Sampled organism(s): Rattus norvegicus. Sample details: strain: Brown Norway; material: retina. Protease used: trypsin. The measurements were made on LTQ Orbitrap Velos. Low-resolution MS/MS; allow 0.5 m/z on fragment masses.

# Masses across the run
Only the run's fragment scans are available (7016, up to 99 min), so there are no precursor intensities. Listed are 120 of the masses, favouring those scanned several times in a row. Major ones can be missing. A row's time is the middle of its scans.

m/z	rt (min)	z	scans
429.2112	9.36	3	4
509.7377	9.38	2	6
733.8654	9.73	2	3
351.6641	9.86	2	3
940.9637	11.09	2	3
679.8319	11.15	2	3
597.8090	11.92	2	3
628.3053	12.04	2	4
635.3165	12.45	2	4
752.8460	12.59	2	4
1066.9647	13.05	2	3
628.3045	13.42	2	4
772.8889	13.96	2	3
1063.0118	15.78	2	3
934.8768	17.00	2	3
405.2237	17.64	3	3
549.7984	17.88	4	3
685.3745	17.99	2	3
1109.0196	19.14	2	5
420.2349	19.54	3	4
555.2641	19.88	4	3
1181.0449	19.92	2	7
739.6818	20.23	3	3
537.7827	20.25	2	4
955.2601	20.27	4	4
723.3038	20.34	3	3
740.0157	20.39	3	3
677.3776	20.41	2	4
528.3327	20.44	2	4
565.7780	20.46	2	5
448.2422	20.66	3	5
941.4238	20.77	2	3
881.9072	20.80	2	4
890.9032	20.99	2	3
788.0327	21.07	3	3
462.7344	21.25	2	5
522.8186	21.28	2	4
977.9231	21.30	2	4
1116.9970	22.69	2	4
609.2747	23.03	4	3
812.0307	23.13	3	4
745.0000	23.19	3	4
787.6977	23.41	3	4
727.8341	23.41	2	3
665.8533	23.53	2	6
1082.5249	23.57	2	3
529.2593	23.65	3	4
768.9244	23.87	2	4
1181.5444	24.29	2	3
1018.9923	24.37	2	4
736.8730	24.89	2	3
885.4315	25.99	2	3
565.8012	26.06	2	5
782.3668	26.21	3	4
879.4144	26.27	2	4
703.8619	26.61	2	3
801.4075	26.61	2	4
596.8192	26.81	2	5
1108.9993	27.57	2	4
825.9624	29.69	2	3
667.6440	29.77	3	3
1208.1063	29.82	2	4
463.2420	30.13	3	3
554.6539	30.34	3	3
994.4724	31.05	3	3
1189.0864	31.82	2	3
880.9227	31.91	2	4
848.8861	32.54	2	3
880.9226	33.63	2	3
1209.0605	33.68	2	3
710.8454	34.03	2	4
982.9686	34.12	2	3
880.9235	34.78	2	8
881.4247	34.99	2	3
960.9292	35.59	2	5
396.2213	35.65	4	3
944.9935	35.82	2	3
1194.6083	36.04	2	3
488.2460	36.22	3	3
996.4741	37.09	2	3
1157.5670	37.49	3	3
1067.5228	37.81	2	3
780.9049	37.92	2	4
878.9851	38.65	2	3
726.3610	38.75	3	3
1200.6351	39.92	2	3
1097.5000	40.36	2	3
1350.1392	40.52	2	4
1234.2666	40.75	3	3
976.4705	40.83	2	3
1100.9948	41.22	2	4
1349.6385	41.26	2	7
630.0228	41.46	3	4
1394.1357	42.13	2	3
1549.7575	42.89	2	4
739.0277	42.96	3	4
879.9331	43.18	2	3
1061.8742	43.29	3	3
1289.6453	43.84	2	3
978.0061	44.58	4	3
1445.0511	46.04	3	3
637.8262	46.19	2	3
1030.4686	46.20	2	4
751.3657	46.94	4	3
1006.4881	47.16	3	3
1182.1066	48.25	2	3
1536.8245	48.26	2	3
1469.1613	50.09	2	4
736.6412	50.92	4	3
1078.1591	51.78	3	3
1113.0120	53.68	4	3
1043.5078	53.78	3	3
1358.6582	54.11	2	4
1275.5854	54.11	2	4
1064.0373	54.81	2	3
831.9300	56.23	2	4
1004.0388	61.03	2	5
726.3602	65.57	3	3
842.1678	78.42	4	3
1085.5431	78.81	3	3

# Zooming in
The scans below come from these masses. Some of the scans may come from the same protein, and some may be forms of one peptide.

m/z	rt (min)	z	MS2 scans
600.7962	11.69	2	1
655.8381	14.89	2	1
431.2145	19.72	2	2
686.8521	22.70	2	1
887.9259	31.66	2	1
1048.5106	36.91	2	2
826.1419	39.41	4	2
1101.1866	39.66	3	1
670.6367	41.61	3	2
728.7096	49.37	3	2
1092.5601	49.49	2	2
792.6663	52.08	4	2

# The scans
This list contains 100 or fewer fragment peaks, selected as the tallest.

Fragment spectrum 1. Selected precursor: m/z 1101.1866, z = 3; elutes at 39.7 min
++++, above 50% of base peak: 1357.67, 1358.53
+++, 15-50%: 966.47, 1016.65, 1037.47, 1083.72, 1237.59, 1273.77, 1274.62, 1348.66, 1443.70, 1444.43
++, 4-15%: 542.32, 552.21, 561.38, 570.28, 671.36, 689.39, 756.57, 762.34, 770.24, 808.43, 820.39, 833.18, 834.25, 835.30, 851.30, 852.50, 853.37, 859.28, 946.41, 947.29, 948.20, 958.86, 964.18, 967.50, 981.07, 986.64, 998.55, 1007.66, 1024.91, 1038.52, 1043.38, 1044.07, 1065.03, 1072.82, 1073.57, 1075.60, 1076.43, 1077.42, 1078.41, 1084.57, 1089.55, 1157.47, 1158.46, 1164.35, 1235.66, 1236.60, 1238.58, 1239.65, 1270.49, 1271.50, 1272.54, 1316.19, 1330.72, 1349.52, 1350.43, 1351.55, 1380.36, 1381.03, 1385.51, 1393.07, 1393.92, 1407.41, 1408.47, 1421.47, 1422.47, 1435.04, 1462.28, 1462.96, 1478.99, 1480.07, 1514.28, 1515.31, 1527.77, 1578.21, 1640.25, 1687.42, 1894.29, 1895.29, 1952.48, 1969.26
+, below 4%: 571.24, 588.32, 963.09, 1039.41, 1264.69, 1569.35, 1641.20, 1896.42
What each peak is: y4+ (542.32), y5+ +E (671.36), y6+ +V (770.24), y10+ (1157.47), y11+ +L (1270.49), y12+ +D (1385.51), y17++ (948.20), y19++ +RN[+0.9840] (1083.72), y23++ (1273.77), y25++ +PA (1357.67), y26++ +A (1393.07), y27++ +T (1443.70), b7+ (588.32), b9+ +PA (756.57), b17++ (808.43), b20++ +TAE (958.86), b21++ +D (1016.65), b27++ (1316.19), b29++ +EY (1462.28), b31++ +MT (1578.21), y25-H2O++ (1348.66), y8+ or y30+++ (1043.38), y10+ iso1 (1158.46), y11+ iso1 (1271.50)
Putative IDs: {"SSGLATAPAPGPERN[+0.9840]HATAEDLGGC[+57.0215]LVEYMTK": 0.85, "SSGLATAPAPGPER[+0.9840]NHATAEDLGGC[+57.0215]LVEYMTK": 0.05}
Too few site-determining ions to place the modification firmly.

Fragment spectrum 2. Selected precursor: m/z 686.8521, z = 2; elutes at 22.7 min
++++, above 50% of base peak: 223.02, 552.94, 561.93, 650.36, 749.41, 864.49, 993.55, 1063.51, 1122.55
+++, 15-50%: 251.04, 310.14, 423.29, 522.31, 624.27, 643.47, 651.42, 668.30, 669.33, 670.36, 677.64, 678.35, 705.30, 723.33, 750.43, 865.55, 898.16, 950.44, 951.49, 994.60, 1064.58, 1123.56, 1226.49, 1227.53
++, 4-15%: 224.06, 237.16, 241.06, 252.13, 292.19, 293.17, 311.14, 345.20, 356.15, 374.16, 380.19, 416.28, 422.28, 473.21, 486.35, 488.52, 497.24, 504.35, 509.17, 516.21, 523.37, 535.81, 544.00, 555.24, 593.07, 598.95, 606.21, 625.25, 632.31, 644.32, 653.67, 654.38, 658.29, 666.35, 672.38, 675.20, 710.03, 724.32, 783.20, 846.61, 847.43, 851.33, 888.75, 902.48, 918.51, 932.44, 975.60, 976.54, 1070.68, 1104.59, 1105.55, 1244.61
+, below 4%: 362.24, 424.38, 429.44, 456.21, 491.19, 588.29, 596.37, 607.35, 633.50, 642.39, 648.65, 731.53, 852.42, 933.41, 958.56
What each peak is: y2+ +YK (310.14), y3+ +L (423.29), y4+ +V (522.31), y5+ +K (650.36), y6+ +V (749.41), y7+ +D (864.49), y8+ +E (993.55), y8++ (497.24), y9+ +E (1122.55), y9++ (561.93), y10++ +Y (643.47), b2+ +SY (251.04), b3+ +E (380.19), b4+ +E (509.17), b5+ +D (624.27), b6+ +V (723.33), b7+ +K (851.33), b8+ +V (950.44), b9+ +L (1063.51), b10+ +Y (1226.49), y2-H2O+ (292.19), y2-NH3+ (293.17), y4-H2O+ (504.35), y7-NH3+ (847.43), y8-H2O+ (975.60), y9-H2O+ (1104.59), b4-H2O+ (491.19), b5-H2O+ (606.21), b6-H2O+ (705.30), b8-H2O+ (932.44), a2+ (223.02), precursor-H2O++ (677.64), y3+ iso1 (424.38), y4+ iso1 (523.37), b5-H2O+ iso1 (607.35), b5+ iso1 (625.25), y5+ iso1 (651.42), b6+ iso1 (724.32), y6+ iso1 (750.43), y7+ iso1 (865.55), b8+ iso1 (951.49), y8+ iso1 (994.60), b9+ iso1 (1064.58), y9+ iso1 (1123.56), b10+ iso1 (1227.53)
Putative IDs: {"SYEEDVKVLYK": 0.99}

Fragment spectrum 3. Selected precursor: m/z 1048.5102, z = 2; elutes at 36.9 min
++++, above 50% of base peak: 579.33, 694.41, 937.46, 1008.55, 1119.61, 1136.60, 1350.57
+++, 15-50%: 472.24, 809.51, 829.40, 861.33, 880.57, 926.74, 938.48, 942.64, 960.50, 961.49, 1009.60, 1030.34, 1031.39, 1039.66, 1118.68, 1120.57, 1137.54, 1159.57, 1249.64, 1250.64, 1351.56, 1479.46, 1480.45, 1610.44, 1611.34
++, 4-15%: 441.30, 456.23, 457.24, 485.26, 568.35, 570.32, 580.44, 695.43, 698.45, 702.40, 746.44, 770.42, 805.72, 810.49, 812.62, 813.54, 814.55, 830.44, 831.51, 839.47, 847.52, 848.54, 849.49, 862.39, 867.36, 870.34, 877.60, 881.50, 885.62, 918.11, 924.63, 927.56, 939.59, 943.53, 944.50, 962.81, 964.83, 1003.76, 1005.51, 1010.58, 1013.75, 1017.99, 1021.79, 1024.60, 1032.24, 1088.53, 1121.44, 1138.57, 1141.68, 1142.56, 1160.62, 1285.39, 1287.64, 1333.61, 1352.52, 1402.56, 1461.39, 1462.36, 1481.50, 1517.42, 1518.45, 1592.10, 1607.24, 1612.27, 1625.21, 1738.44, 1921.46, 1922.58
What each peak is: y4+ (579.33), y5+ +D (694.41), y6+ +D (809.51), y7+ +A (880.57), y8+ +G (937.46), y9+ +A (1008.55), y10+ +Q (1136.60), y11+ +I (1249.64), y12+ +T (1350.57), y16++ (926.74), b6+ (746.44), b7+ +T (847.52), b8+ +I (960.50), b9+ +Q (1088.53), b10+ +A (1159.57), b12+ +GA (1287.64), b13+ +D (1402.56), b17++ (961.49), y12-NH3+ (1333.61), b7-H2O+ (829.40), b8-H2O+ (942.64), b10-H2O+ (1141.68), precursor-H2O++ (1039.66), y4+ iso1 (580.44), y5+ iso1 (695.43), y6+ iso1 (810.49), y7+ iso1 (881.50), y8+ iso1 (938.48), y9+ iso1 (1009.60), y10+ iso1 (1137.54), b10+ iso1 (1160.62), y11+ iso1 (1250.64), y12+ iso1 (1351.56)
Putative IDs: {"LMLQMETIQAGADDFKER": 0.99}

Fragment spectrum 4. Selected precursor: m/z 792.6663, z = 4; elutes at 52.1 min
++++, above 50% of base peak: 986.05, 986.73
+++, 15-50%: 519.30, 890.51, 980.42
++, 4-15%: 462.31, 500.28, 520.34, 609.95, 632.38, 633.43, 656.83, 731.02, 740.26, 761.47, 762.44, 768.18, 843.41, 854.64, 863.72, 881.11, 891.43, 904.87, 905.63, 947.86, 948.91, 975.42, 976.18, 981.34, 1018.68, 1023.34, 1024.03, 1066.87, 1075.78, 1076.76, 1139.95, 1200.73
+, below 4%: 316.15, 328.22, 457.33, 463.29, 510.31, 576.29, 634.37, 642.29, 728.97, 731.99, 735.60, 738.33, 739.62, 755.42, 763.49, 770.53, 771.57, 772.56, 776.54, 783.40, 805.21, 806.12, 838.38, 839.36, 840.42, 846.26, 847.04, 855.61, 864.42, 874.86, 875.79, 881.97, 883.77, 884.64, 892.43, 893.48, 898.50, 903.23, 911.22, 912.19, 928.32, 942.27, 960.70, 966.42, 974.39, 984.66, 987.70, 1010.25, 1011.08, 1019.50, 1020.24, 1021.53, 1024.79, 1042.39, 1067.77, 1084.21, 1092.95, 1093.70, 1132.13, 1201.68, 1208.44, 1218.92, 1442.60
What each peak is: y4+ (462.31), y5+ +G (519.30), y6+ +L (632.38), y7+ +E (761.47), y8+ +E (890.51), y9+ +K (1018.68), y23+++ (881.11), y24+++ +A (904.87), y25+++ +E (947.86), y26+++ +D (986.05), b3+ +VID (328.22), b6+ +EAN (642.29), b7+ +L (755.42), b19++ (1075.78), b11+ or y11-H2O+ (1200.73), y4+ iso1 (463.29), y5+ iso1 (520.34), y6+ iso1 (633.43), y7+ iso1 (762.44), y8+ iso1 (891.43), y9+ iso1 (1019.50)
Putative IDs: {"VIDEANLTKTDLEHQIESLKEELGSLSR": 0.99}

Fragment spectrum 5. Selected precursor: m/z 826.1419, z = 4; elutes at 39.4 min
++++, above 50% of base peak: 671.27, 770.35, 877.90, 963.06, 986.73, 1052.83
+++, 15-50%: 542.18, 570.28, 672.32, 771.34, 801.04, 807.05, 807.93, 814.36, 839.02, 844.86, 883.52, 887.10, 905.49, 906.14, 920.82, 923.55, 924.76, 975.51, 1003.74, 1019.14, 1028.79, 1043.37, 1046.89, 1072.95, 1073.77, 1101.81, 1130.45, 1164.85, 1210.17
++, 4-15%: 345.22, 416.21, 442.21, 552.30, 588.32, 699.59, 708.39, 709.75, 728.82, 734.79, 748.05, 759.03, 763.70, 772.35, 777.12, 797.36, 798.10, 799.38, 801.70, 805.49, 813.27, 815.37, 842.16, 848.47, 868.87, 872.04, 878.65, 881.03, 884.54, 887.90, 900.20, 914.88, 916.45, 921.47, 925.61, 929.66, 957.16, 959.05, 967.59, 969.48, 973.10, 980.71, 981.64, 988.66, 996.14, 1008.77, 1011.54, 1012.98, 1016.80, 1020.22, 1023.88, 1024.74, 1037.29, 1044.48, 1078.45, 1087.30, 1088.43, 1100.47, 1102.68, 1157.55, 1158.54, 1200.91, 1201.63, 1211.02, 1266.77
What each peak is: y4+ (542.18), y5+ +E (671.27), y6+ +V (770.35), y7+ +L (883.52), y7++ (442.21), y8+ +C[+57.0215] (1043.37), y9+ +G (1100.47), y10+ +G (1157.55), y25+++ (905.49), y27+++ +TA (963.06), y28+++ +A (986.73), b4+ (345.22), b5+ +A (416.21), b7+ +TA (588.32), b20++ (959.05), b21++ +D (1016.80), b22++ +L (1072.95), b23++ +G (1101.81), b24++ +G (1130.45), b25++ +C[+57.0215] (1210.17), b26++ +L (1266.77), b26+++ (844.86), b27+++ +V (877.90), b29+++ +EY (975.51), b30+++ +M (1019.14), b31+++ +T (1052.83), b7-H2O+ (570.28), y5+ iso1 (672.32), y6+ iso1 (771.34), y7+ iso1 (884.54), y8+ iso1 (1044.48), y10+ iso1 (1158.54)
Putative IDs: {"SSGLATAPAPGPERN[+0.9840]HATAEDLGGC[+57.0215]LVEYMTK": 0.40}

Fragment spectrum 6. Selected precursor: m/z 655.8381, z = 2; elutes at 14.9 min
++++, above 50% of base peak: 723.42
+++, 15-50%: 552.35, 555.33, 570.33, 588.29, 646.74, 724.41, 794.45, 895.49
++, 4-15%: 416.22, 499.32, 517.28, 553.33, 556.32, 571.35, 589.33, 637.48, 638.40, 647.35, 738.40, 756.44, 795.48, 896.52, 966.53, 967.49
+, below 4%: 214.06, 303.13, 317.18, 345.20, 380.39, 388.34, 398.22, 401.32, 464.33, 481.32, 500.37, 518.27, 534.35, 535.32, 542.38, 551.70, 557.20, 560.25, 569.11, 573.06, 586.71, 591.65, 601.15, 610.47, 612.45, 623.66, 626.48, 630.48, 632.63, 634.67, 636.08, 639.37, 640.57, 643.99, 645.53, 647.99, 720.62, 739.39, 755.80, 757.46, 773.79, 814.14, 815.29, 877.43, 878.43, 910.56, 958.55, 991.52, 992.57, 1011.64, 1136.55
What each peak is: y5+ (555.33), y6+ +A (626.48), y7+ +P (723.42), y8+ +A (794.45), y9+ +T (895.49), y10+ +A (966.53), b4+ (345.20), b5+ +A (416.22), b6+ +T (517.28), b7+ +A (588.29), b9+ +PA (756.44), y9-H2O+ (877.43), b5-H2O+ (398.22), b6-H2O+ (499.32), b7-H2O+ (570.33), b9-H2O+ (738.40), precursor-H2O++ (646.74), b6-H2O+ iso1 (500.37), b6+ iso1 (518.27), y5+ iso1 (556.32), b7-H2O+ iso1 (571.35), b7+ iso1 (589.33), y7+ iso1 (724.41), b9-H2O+ iso1 (739.39), b9+ iso1 (757.46), y8+ iso1 (795.48), y9+ iso1 (896.52), y10+ iso1 (967.49)
Putative IDs: {"SSGLATAPAPGPER": 0.99}

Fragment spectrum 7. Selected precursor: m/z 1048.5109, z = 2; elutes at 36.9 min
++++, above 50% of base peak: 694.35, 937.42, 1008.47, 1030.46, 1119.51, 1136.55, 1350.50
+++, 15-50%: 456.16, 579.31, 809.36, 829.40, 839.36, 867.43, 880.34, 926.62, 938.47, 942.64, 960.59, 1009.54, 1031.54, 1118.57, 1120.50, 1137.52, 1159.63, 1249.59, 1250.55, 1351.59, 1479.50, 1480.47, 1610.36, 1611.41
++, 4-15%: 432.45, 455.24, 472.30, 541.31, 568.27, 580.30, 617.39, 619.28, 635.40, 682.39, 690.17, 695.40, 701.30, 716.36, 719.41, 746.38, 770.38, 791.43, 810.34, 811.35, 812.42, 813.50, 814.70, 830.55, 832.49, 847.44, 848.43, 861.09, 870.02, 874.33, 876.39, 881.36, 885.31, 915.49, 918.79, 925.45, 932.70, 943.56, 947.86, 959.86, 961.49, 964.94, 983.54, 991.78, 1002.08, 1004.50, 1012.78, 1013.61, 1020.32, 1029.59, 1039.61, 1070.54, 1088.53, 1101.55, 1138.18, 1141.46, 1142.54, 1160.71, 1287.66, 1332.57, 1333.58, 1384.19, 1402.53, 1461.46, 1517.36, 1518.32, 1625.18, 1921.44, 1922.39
Same precursor as scan 3 and at about the same time. The peaks in common include that scan's y6+, y7+, y8+, y9+, y10+, y11+, y12+ and y16++.
What each peak is: y4+ (579.31), y5+ +D (694.35), y6+ +D (809.36), y7+ +A (880.34), y8+ +G (937.42), y9+ +A (1008.47), y10+ +Q (1136.55), y11+ +I (1249.59), y12+ +T (1350.50), y13+ +E (1479.50), y15++ +QM (870.02), y16++ +L (926.62), b5+ (617.39), b6+ +E (746.38), b7+ +T (847.44), b8+ +I (960.59), b9+ +Q (1088.53), b10+ +A (1159.63), b12+ +GA (1287.66), b13+ +D (1402.53), y6-H2O+ (791.43), y10-H2O+ (1118.57), y10-NH3+ (1119.51), y12-H2O+ (1332.57), y12-NH3+ (1333.58), b7-H2O+ (829.40), b9-H2O+ (1070.54), b10-H2O+ (1141.46), precursor-H2O++ (1039.61), y4+ iso1 (580.30), y5+ iso1 (695.40), y6+ iso1 (810.34), b7-H2O+ iso1 (830.55), b7+ iso1 (848.43), y7+ iso1 (881.36), y8+ iso1 (938.47), b8+ iso1 (961.49), y9+ iso1 (1009.54), y10-NH3+ iso1 (1120.50), y10+ iso1 (1137.52), b10+ iso1 (1160.71), y11+ iso1 (1250.55), y12+ iso1 (1351.59), y13+ iso1 (1480.47)
Putative IDs: {"LMLQMETIQAGADDFKER": 0.99}

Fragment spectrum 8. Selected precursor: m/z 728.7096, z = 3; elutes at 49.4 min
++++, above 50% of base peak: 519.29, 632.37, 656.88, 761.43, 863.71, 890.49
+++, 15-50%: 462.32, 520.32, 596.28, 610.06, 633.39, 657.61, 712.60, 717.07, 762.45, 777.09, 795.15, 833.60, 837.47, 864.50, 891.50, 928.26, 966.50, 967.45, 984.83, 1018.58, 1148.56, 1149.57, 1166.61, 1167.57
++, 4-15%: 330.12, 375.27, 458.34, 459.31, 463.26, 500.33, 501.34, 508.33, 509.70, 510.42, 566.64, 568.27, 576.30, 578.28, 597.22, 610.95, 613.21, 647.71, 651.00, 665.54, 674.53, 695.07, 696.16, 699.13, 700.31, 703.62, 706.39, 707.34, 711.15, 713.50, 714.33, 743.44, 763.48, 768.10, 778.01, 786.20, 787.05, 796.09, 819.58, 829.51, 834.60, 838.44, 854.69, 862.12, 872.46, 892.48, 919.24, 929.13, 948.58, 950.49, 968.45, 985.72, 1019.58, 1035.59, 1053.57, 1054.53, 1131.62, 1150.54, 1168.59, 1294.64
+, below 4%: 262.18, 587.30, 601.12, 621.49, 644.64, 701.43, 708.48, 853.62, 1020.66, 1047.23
Against scan 4, this peptide measures about 983.53 Da lighter. The peaks in common include that scan's y4+, y5+, y6+, y7+, y8+ and y9+.
What each peak is: y2+ +SR (262.18), y3+ +L (375.27), y4+ +S (462.32), y5+ +G (519.29), y6+ +L (632.37), y7+ +E (761.43), y8+ +E (890.49), y9+ +K (1018.58), y9++ (509.70), y10+ +L (1131.62), y11++ +S (610.06), y12++ +E (674.53), y14++ +QI (795.15), y15++ +H (863.71), y15+++ (576.30), y16++ +E (928.26), y17++ +L (984.83), y17+++ (656.88), y18+++ +D (695.07), b3+ +TDL (330.12), b4+ +E (459.31), b5+ +H (596.28), b7+ +QI (837.47), b8+ +E (966.50), b9+ +S (1053.57), b10+ +L (1166.61), b11+ +K (1294.64), b12++ +E (712.60), b13++ +E (777.09), b14++ +L (833.60), b15++ +G (862.12), y7-H2O+ (743.44), y8-H2O+ (872.46), b5-H2O+ (578.28), b6-H2O+ (706.39), b10-H2O+ (1148.56), b12-H2O++ (703.62), a5+ (568.27), y4+ iso1 (463.26), y5+ iso1 (520.32), b5+ iso1 (597.22), y6+ iso1 (633.39), y7+ iso1 (762.45), b7+ iso1 (838.44), y8+ iso1 (891.50), b8+ iso1 (967.45), y9+ iso1 (1019.58), b10-H2O+ iso1 (1149.57), b10+ iso1 (1167.57)
Putative IDs: {"TDLEHQIESLKEELGSLSR": 0.99}

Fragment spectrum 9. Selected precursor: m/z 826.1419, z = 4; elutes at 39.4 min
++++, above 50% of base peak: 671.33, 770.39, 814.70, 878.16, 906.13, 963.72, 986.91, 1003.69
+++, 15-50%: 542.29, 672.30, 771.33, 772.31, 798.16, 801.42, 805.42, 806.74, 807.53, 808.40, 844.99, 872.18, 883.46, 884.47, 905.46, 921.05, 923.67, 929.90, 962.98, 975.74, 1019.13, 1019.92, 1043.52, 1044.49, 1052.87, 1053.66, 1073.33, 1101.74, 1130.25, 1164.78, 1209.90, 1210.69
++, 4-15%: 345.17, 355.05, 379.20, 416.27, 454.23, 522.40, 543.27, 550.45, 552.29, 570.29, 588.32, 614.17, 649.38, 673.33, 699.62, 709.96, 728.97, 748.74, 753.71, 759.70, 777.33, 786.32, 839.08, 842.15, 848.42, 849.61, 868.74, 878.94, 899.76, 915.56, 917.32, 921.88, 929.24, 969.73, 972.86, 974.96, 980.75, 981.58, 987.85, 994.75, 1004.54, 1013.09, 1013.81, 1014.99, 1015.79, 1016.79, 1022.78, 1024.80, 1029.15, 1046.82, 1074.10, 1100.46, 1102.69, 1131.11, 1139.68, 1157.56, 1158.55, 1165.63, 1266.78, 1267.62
The same neutral mass as scan 1, in a different charge state and at about the same time. Recurring here: scan 1's b7+, y4+, y5+, y6+ and y10+.
What each peak is: y3+ +MTK (379.20), y4+ +Y (542.29), y5+ +E (671.33), y6+ +V (770.39), y7+ +L (883.46), y8+ +C[+57.0215] (1043.52), y8++ (522.40), y9+ +G (1100.46), y10+ +G (1157.56), y27+++ (962.98), b4+ (345.17), b5+ +A (416.27), b7+ +TA (588.32), b22++ (1073.33), b23++ +G (1101.74), b24++ +G (1130.25), b26++ +C[+57.0215]L (1266.78), b26+++ (844.99), b27+++ +V (878.16), b28+++ +E (921.05), b30+++ +YM (1019.13), b31+++ +T (1052.87), b7-H2O+ (570.29), y4+ iso1 (543.27), y5+ iso1 (672.30), y6+ iso1 (771.33), y7+ iso1 (884.47), y8+ iso1 (1044.49), y10+ iso1 (1158.55)
Putative IDs: {"SSGLATAPAPGPERN[+0.9840]HATAEDLGGC[+57.0215]LVEYMTK": 0.55, "SSGLATAPAPGPER[+0.9840]NHATAEDLGGC[+57.0215]LVEYMTK": 0.15}
Too few site-determining ions to place the modification firmly.

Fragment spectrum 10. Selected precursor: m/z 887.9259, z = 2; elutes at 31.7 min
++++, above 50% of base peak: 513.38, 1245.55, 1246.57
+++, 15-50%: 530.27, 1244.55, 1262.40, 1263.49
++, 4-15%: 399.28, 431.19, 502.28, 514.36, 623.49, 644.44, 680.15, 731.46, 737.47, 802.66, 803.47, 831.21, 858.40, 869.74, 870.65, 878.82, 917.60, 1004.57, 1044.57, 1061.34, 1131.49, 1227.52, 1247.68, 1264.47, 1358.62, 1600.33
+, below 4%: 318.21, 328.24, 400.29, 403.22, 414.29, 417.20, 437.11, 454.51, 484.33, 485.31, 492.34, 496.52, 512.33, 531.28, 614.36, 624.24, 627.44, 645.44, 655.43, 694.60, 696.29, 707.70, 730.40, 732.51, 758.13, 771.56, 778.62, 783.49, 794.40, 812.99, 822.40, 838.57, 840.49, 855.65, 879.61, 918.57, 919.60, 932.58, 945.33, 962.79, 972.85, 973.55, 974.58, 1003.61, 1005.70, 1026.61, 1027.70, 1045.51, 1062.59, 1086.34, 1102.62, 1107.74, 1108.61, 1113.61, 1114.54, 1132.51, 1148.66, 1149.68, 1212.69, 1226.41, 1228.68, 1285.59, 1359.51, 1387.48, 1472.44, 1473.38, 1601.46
What each peak is: y4+ (513.38), y5+ +M (644.44), y6+ +S (731.46), y7+ +A (802.66), y8+ +N[+0.9840] (917.60), y9+ +S (1004.57), y10+ +G (1061.34), y11+ +S (1148.66), y12+ +P (1245.55), y12++ (623.49), y13+ +L (1358.62), y13++ (680.15), y14++ +D (737.47), y16++ +AM (838.57), b4+ (417.20), b5+ +L (530.27), b9+ (858.40), b10+ +N[+0.9840] (973.55), b12+ +AS (1131.49), b13+ +M (1262.40), y12-H2O+ (1227.52), b5-H2O+ (512.33), b12-H2O+ (1113.61), b13-H2O+ (1244.55), a5+ (502.28), b4-H2O+ or y3-NH3+ (399.28), y4+ iso1 (514.36), y5+ iso1 (645.44), y6+ iso1 (732.51), y8+ iso1 (918.57), b10+ iso1 (974.58), y9+ iso1 (1005.70), b12+ iso1 (1132.51), y11+ iso1 (1149.68), y12+ iso1 (1246.57), b13+ iso1 (1263.49)
Putative IDs: {"VAMDLPSGSN[+0.9840]ASMPLQR": 0.90}

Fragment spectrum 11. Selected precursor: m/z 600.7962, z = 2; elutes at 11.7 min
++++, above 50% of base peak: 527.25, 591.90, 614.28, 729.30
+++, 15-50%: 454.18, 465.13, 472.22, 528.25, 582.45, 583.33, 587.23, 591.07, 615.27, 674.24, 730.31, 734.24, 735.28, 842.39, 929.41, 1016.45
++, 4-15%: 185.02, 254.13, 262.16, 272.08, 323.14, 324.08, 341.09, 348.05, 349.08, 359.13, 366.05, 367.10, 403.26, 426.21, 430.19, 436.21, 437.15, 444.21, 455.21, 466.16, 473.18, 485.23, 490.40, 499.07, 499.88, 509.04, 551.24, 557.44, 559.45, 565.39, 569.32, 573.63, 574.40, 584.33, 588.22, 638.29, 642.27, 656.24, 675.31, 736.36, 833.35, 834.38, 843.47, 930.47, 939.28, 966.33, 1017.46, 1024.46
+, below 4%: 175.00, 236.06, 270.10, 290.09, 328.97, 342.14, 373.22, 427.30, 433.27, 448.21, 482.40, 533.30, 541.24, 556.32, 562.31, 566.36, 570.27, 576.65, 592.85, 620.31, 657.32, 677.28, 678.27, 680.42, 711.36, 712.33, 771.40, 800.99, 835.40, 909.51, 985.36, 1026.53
What each peak is: y1+ +R (175.00), y2+ +S (262.16), y4+ +PA (430.19), y5+ +P (527.25), y6+ +S (614.28), y7+ +D (729.30), y8+ +L (842.39), y9+ +S (929.41), y9++ (465.13), y10+ +S (1016.45), y11++ +P (557.44), b2+ +SP (185.02), b3+ +S (272.08), b4+ +S (359.13), b5+ +L (472.22), b6+ +D (587.23), b7+ +S (674.24), b8+ +P (771.40), b11+ +PAS (1026.53), y7-H2O+ (711.36), y10-H2O++ (499.88), b3-H2O+ (254.13), b4-H2O+ (341.09), b5-H2O+ (454.18), b7-H2O+ (656.24), a5+ (444.21), precursor-H2O++ (591.90), b5+ iso1 (473.18), y5+ iso1 (528.25), b6+ iso1 (588.22), y6+ iso1 (615.27), b7-H2O+ iso1 (657.32), b7+ iso1 (675.31), y7+ iso1 (730.31), y8+ iso1 (843.47), y9+ iso1 (930.47), y10+ iso1 (1017.46)
Putative IDs: {"SPSSLDSPPASR": 0.99}

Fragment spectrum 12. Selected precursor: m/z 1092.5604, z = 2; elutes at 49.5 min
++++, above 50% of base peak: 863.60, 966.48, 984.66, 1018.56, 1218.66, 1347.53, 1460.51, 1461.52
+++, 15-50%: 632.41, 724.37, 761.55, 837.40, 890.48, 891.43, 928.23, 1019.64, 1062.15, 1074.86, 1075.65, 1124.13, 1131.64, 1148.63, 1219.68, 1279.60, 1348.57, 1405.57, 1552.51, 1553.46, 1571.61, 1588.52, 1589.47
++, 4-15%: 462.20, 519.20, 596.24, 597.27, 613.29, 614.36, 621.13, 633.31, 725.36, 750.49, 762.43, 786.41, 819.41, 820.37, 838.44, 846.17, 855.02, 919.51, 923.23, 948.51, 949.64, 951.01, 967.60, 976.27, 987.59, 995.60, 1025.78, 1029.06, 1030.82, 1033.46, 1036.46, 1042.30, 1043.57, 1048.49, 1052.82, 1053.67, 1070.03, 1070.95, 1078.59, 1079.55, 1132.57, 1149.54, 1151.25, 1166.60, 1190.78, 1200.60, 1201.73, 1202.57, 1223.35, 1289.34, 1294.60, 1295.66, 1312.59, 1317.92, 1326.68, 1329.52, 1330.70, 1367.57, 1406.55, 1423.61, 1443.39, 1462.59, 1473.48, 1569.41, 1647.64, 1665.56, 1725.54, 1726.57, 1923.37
Same neutral mass as scan 8, at another charge and at about the same time. Shared peaks include that scan's y6+, y7+, y8+, y9+, y10+, y15++, y16++ and y17++.
What each peak is: y4+ (462.20), y5+ +G (519.20), y6+ +L (632.41), y7+ +E (761.55), y8+ +E (890.48), y9+ +K (1018.56), y10+ +L (1131.64), y11+ +S (1218.66), y12+ +E (1347.53), y15++ +HQI (863.60), y16++ +E (928.23), y17++ +L (984.66), y18++ +D (1042.30), b5+ (596.24), b6+ +Q (724.37), b7+ +I (837.40), b8+ +E (966.48), b10+ +SL (1166.60), b11+ +K (1294.60), b12+ +E (1423.61), y11-H2O+ (1200.60), b7-H2O+ (819.41), b8-H2O+ (948.51), b9-NH3+ (1036.46), b10-H2O+ (1148.63), b5+ iso1 (597.27), y6+ iso1 (633.31), b6+ iso1 (725.36), y7+ iso1 (762.43), b7+ iso1 (838.44), y8+ iso1 (891.43), b8+ iso1 (967.60), y9+ iso1 (1019.64), y10+ iso1 (1132.57), y11+ iso1 (1219.68), b11+ iso1 (1295.66), y12+ iso1 (1348.57)
Putative IDs: {"TDLEHQIESLKEELGSLSR": 0.99}

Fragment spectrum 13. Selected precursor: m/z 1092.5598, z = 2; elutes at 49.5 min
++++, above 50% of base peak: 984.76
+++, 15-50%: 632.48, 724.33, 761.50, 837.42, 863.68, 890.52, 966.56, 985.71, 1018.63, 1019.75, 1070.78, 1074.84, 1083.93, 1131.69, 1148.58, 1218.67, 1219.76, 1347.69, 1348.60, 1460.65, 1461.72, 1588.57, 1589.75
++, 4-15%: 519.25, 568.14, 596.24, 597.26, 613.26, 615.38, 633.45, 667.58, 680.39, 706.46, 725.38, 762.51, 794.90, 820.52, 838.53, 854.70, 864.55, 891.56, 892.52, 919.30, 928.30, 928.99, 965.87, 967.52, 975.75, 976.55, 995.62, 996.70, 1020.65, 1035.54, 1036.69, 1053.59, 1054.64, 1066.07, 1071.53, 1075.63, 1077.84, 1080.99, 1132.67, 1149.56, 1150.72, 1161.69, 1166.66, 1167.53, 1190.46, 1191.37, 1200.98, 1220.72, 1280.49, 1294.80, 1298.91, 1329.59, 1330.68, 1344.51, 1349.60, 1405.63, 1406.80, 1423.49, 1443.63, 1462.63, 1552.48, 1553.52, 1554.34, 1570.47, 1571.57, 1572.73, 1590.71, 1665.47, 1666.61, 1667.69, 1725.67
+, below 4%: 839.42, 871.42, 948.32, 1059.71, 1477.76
The same precursor as scan 12 and at about the same time. Recurring here: that scan's y8+, y9+, y10+, y11+, y12+, y15++, y16++ and y17++.
What each peak is: y5+ (519.25), y6+ +L (632.48), y7+ +E (761.50), y8+ +E (890.52), y9+ +K (1018.63), y10+ +L (1131.69), y11+ +S (1218.67), y12+ +E (1347.69), y13+ +I (1460.65), y15++ +HQ (863.68), y16++ +E (928.30), y17++ +L (984.76), b5+ (596.24), b6+ +Q (724.33), b7+ +I (837.42), b8+ +E (966.56), b9+ +S (1053.59), b10+ +L (1166.66), b11+ +K (1294.80), y6-NH3+ (615.38), b6-H2O+ (706.46), b7-NH3+ (820.52), b9-H2O+ (1035.54), b10-H2O+ (1148.58), b12-H2O+ (1405.63), y6+ iso1 (633.45), b6+ iso1 (725.38), y7+ iso1 (762.51), b7+ iso1 (838.53), y8+ iso1 (891.56), b8+ iso1 (967.52), y9+ iso1 (1019.75), y10+ iso1 (1132.67), b10+ iso1 (1167.53), y11+ iso1 (1219.76), y12+ iso1 (1348.60), y13+ iso1 (1461.72)
Putative IDs: {"TDLEHQIESLKEELGSLSR": 0.99}

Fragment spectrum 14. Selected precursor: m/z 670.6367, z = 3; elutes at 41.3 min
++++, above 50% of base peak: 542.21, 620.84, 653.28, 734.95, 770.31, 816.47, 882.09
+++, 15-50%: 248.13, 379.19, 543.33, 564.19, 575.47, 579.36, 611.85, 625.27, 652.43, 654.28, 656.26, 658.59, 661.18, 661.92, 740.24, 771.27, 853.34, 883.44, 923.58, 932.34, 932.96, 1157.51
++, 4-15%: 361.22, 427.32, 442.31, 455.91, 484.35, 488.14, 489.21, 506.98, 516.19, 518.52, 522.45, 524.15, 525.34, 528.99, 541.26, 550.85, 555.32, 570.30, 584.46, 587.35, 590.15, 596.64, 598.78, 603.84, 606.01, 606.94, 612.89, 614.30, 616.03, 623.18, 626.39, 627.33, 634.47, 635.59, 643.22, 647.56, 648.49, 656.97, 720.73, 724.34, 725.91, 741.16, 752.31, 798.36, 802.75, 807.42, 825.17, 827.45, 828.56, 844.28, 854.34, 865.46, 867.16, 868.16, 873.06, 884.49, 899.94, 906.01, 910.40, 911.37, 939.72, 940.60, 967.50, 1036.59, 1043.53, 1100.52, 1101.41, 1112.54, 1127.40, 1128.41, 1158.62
Against scan 1, this peptide measures about 1291.65 Da lighter. Shared peaks include that scan's y4+, y6+ and y10+. Shifted by that mass, divided by the ion's charge: scan 1's b29++ to 816.47 (b15++ here), b31++ to 932.34 (b17++ here).
What each peak is: y2+ +TK (248.13), y3+ +M (379.19), y4+ +Y (542.21), y6+ +VE (770.31), y7+ +L (883.44), y8+ +C[+57.0215] (1043.53), y8++ (522.45), y9+ +G (1100.52), y9++ (550.85), y10+ +G (1157.51), y10++ (579.36), b6+ (625.27), b7+ +D (740.24), b8+ +L (853.34), b9+ +G (910.40), b9++ (455.91), b10+ +G (967.50), b10++ (484.35), b11+ +C[+57.0215] (1127.40), b11++ (564.19), b12++ +L (620.84), b14++ +VE (734.95), b15++ +Y (816.47), b16++ +M (882.09), b17++ +T (932.34), y5-H2O+ (653.28), y6-H2O+ (752.31), y7-H2O+ (865.46), b11-H2O++ (555.32), b12-H2O++ (611.85), b14-H2O++ (725.91), b16-H2O++ (873.06), b17-H2O++ (923.58), y4+ iso1 (543.33), b7+ iso1 (741.16), y6+ iso1 (771.27), b8+ iso1 (854.34), y7+ iso1 (884.49), b9+ iso1 (911.37), y9+ iso1 (1101.41), y10+ iso1 (1158.62)
Putative IDs: {"N[+0.9840]HATAEDLGGC[+57.0215]LVEYMTK": 0.90}

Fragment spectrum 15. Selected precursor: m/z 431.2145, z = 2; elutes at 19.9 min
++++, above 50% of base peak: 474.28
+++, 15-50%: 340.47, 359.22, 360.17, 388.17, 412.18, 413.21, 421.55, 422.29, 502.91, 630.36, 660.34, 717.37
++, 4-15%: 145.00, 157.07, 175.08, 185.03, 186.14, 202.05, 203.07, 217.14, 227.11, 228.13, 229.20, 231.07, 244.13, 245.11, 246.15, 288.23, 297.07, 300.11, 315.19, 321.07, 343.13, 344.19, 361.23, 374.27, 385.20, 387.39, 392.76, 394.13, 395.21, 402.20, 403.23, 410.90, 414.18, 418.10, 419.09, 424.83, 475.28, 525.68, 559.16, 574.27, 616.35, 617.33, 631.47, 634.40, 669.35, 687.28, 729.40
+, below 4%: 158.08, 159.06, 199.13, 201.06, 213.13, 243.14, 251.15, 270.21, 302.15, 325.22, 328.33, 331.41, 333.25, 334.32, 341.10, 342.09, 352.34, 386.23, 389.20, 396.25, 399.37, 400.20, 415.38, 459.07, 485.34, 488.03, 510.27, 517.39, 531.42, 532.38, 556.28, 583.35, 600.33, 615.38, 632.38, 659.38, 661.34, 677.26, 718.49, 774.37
What each peak is: y1+ +R (175.08), y2+ +L (288.23), y3+ +A (359.22), y4+ +D (474.28), y5+ +W (660.34), y6+ +G (717.37), y7+ +G (774.37), b2+ +SG (145.00), b3+ +G (202.05), b4+ +W (388.17), b6+ +DA (574.27), b7+ +L (687.28), y1-H2O+ (157.07), y2-H2O+ (270.21), precursor-H2O++ (422.29), immonium W (159.06), b4+ iso1 (389.20), y4+ iso1 (475.28), y5+ iso1 (661.34), y6+ iso1 (718.49)
Putative IDs: {"SGGWDALR": 0.99}

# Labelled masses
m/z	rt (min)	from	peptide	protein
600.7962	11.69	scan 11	SPSSLDSPPASR	Bfsp2
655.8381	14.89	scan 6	SSGLATAPAPGPER	Bfsp2
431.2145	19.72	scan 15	SGGWDALR	Bfsp2
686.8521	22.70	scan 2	SYEEDVKVLYK	Bfsp2
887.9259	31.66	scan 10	VAMDLPSGSN[+0.9840]ASMPLQR	Bfsp2
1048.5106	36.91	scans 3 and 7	LMLQMETIQAGADDFKER	Bfsp2
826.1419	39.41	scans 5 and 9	SSGLATAPAPGPERN[+0.9840]HATAEDLGGC[+57.0215]LVEYMTK (uncertain)	Bfsp2, if the peptide is right
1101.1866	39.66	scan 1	SSGLATAPAPGPERN[+0.9840]HATAEDLGGC[+57.0215]LVEYMTK (site uncertain)	Bfsp2
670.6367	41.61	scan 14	N[+0.9840]HATAEDLGGC[+57.0215]LVEYMTK	Bfsp2
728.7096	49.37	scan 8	TDLEHQIESLKEELGSLSR	Bfsp2
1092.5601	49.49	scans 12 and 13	TDLEHQIESLKEELGSLSR	Bfsp2
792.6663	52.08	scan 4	VIDEANLTKTDLEHQIESLKEELGSLSR	Bfsp2

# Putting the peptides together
- Scans 1, 2, 3, 4, 6, 7, 8, 10, 11, 12, 13, 14 and 15: 10 peptides of Phakinin (Bfsp2, D3ZER2). These scans cover residues 6-22, 33-44, 91-122, 148-155, 175-192 and 213-251 of its 416 residues. Scans 5 and 9 may belong here too.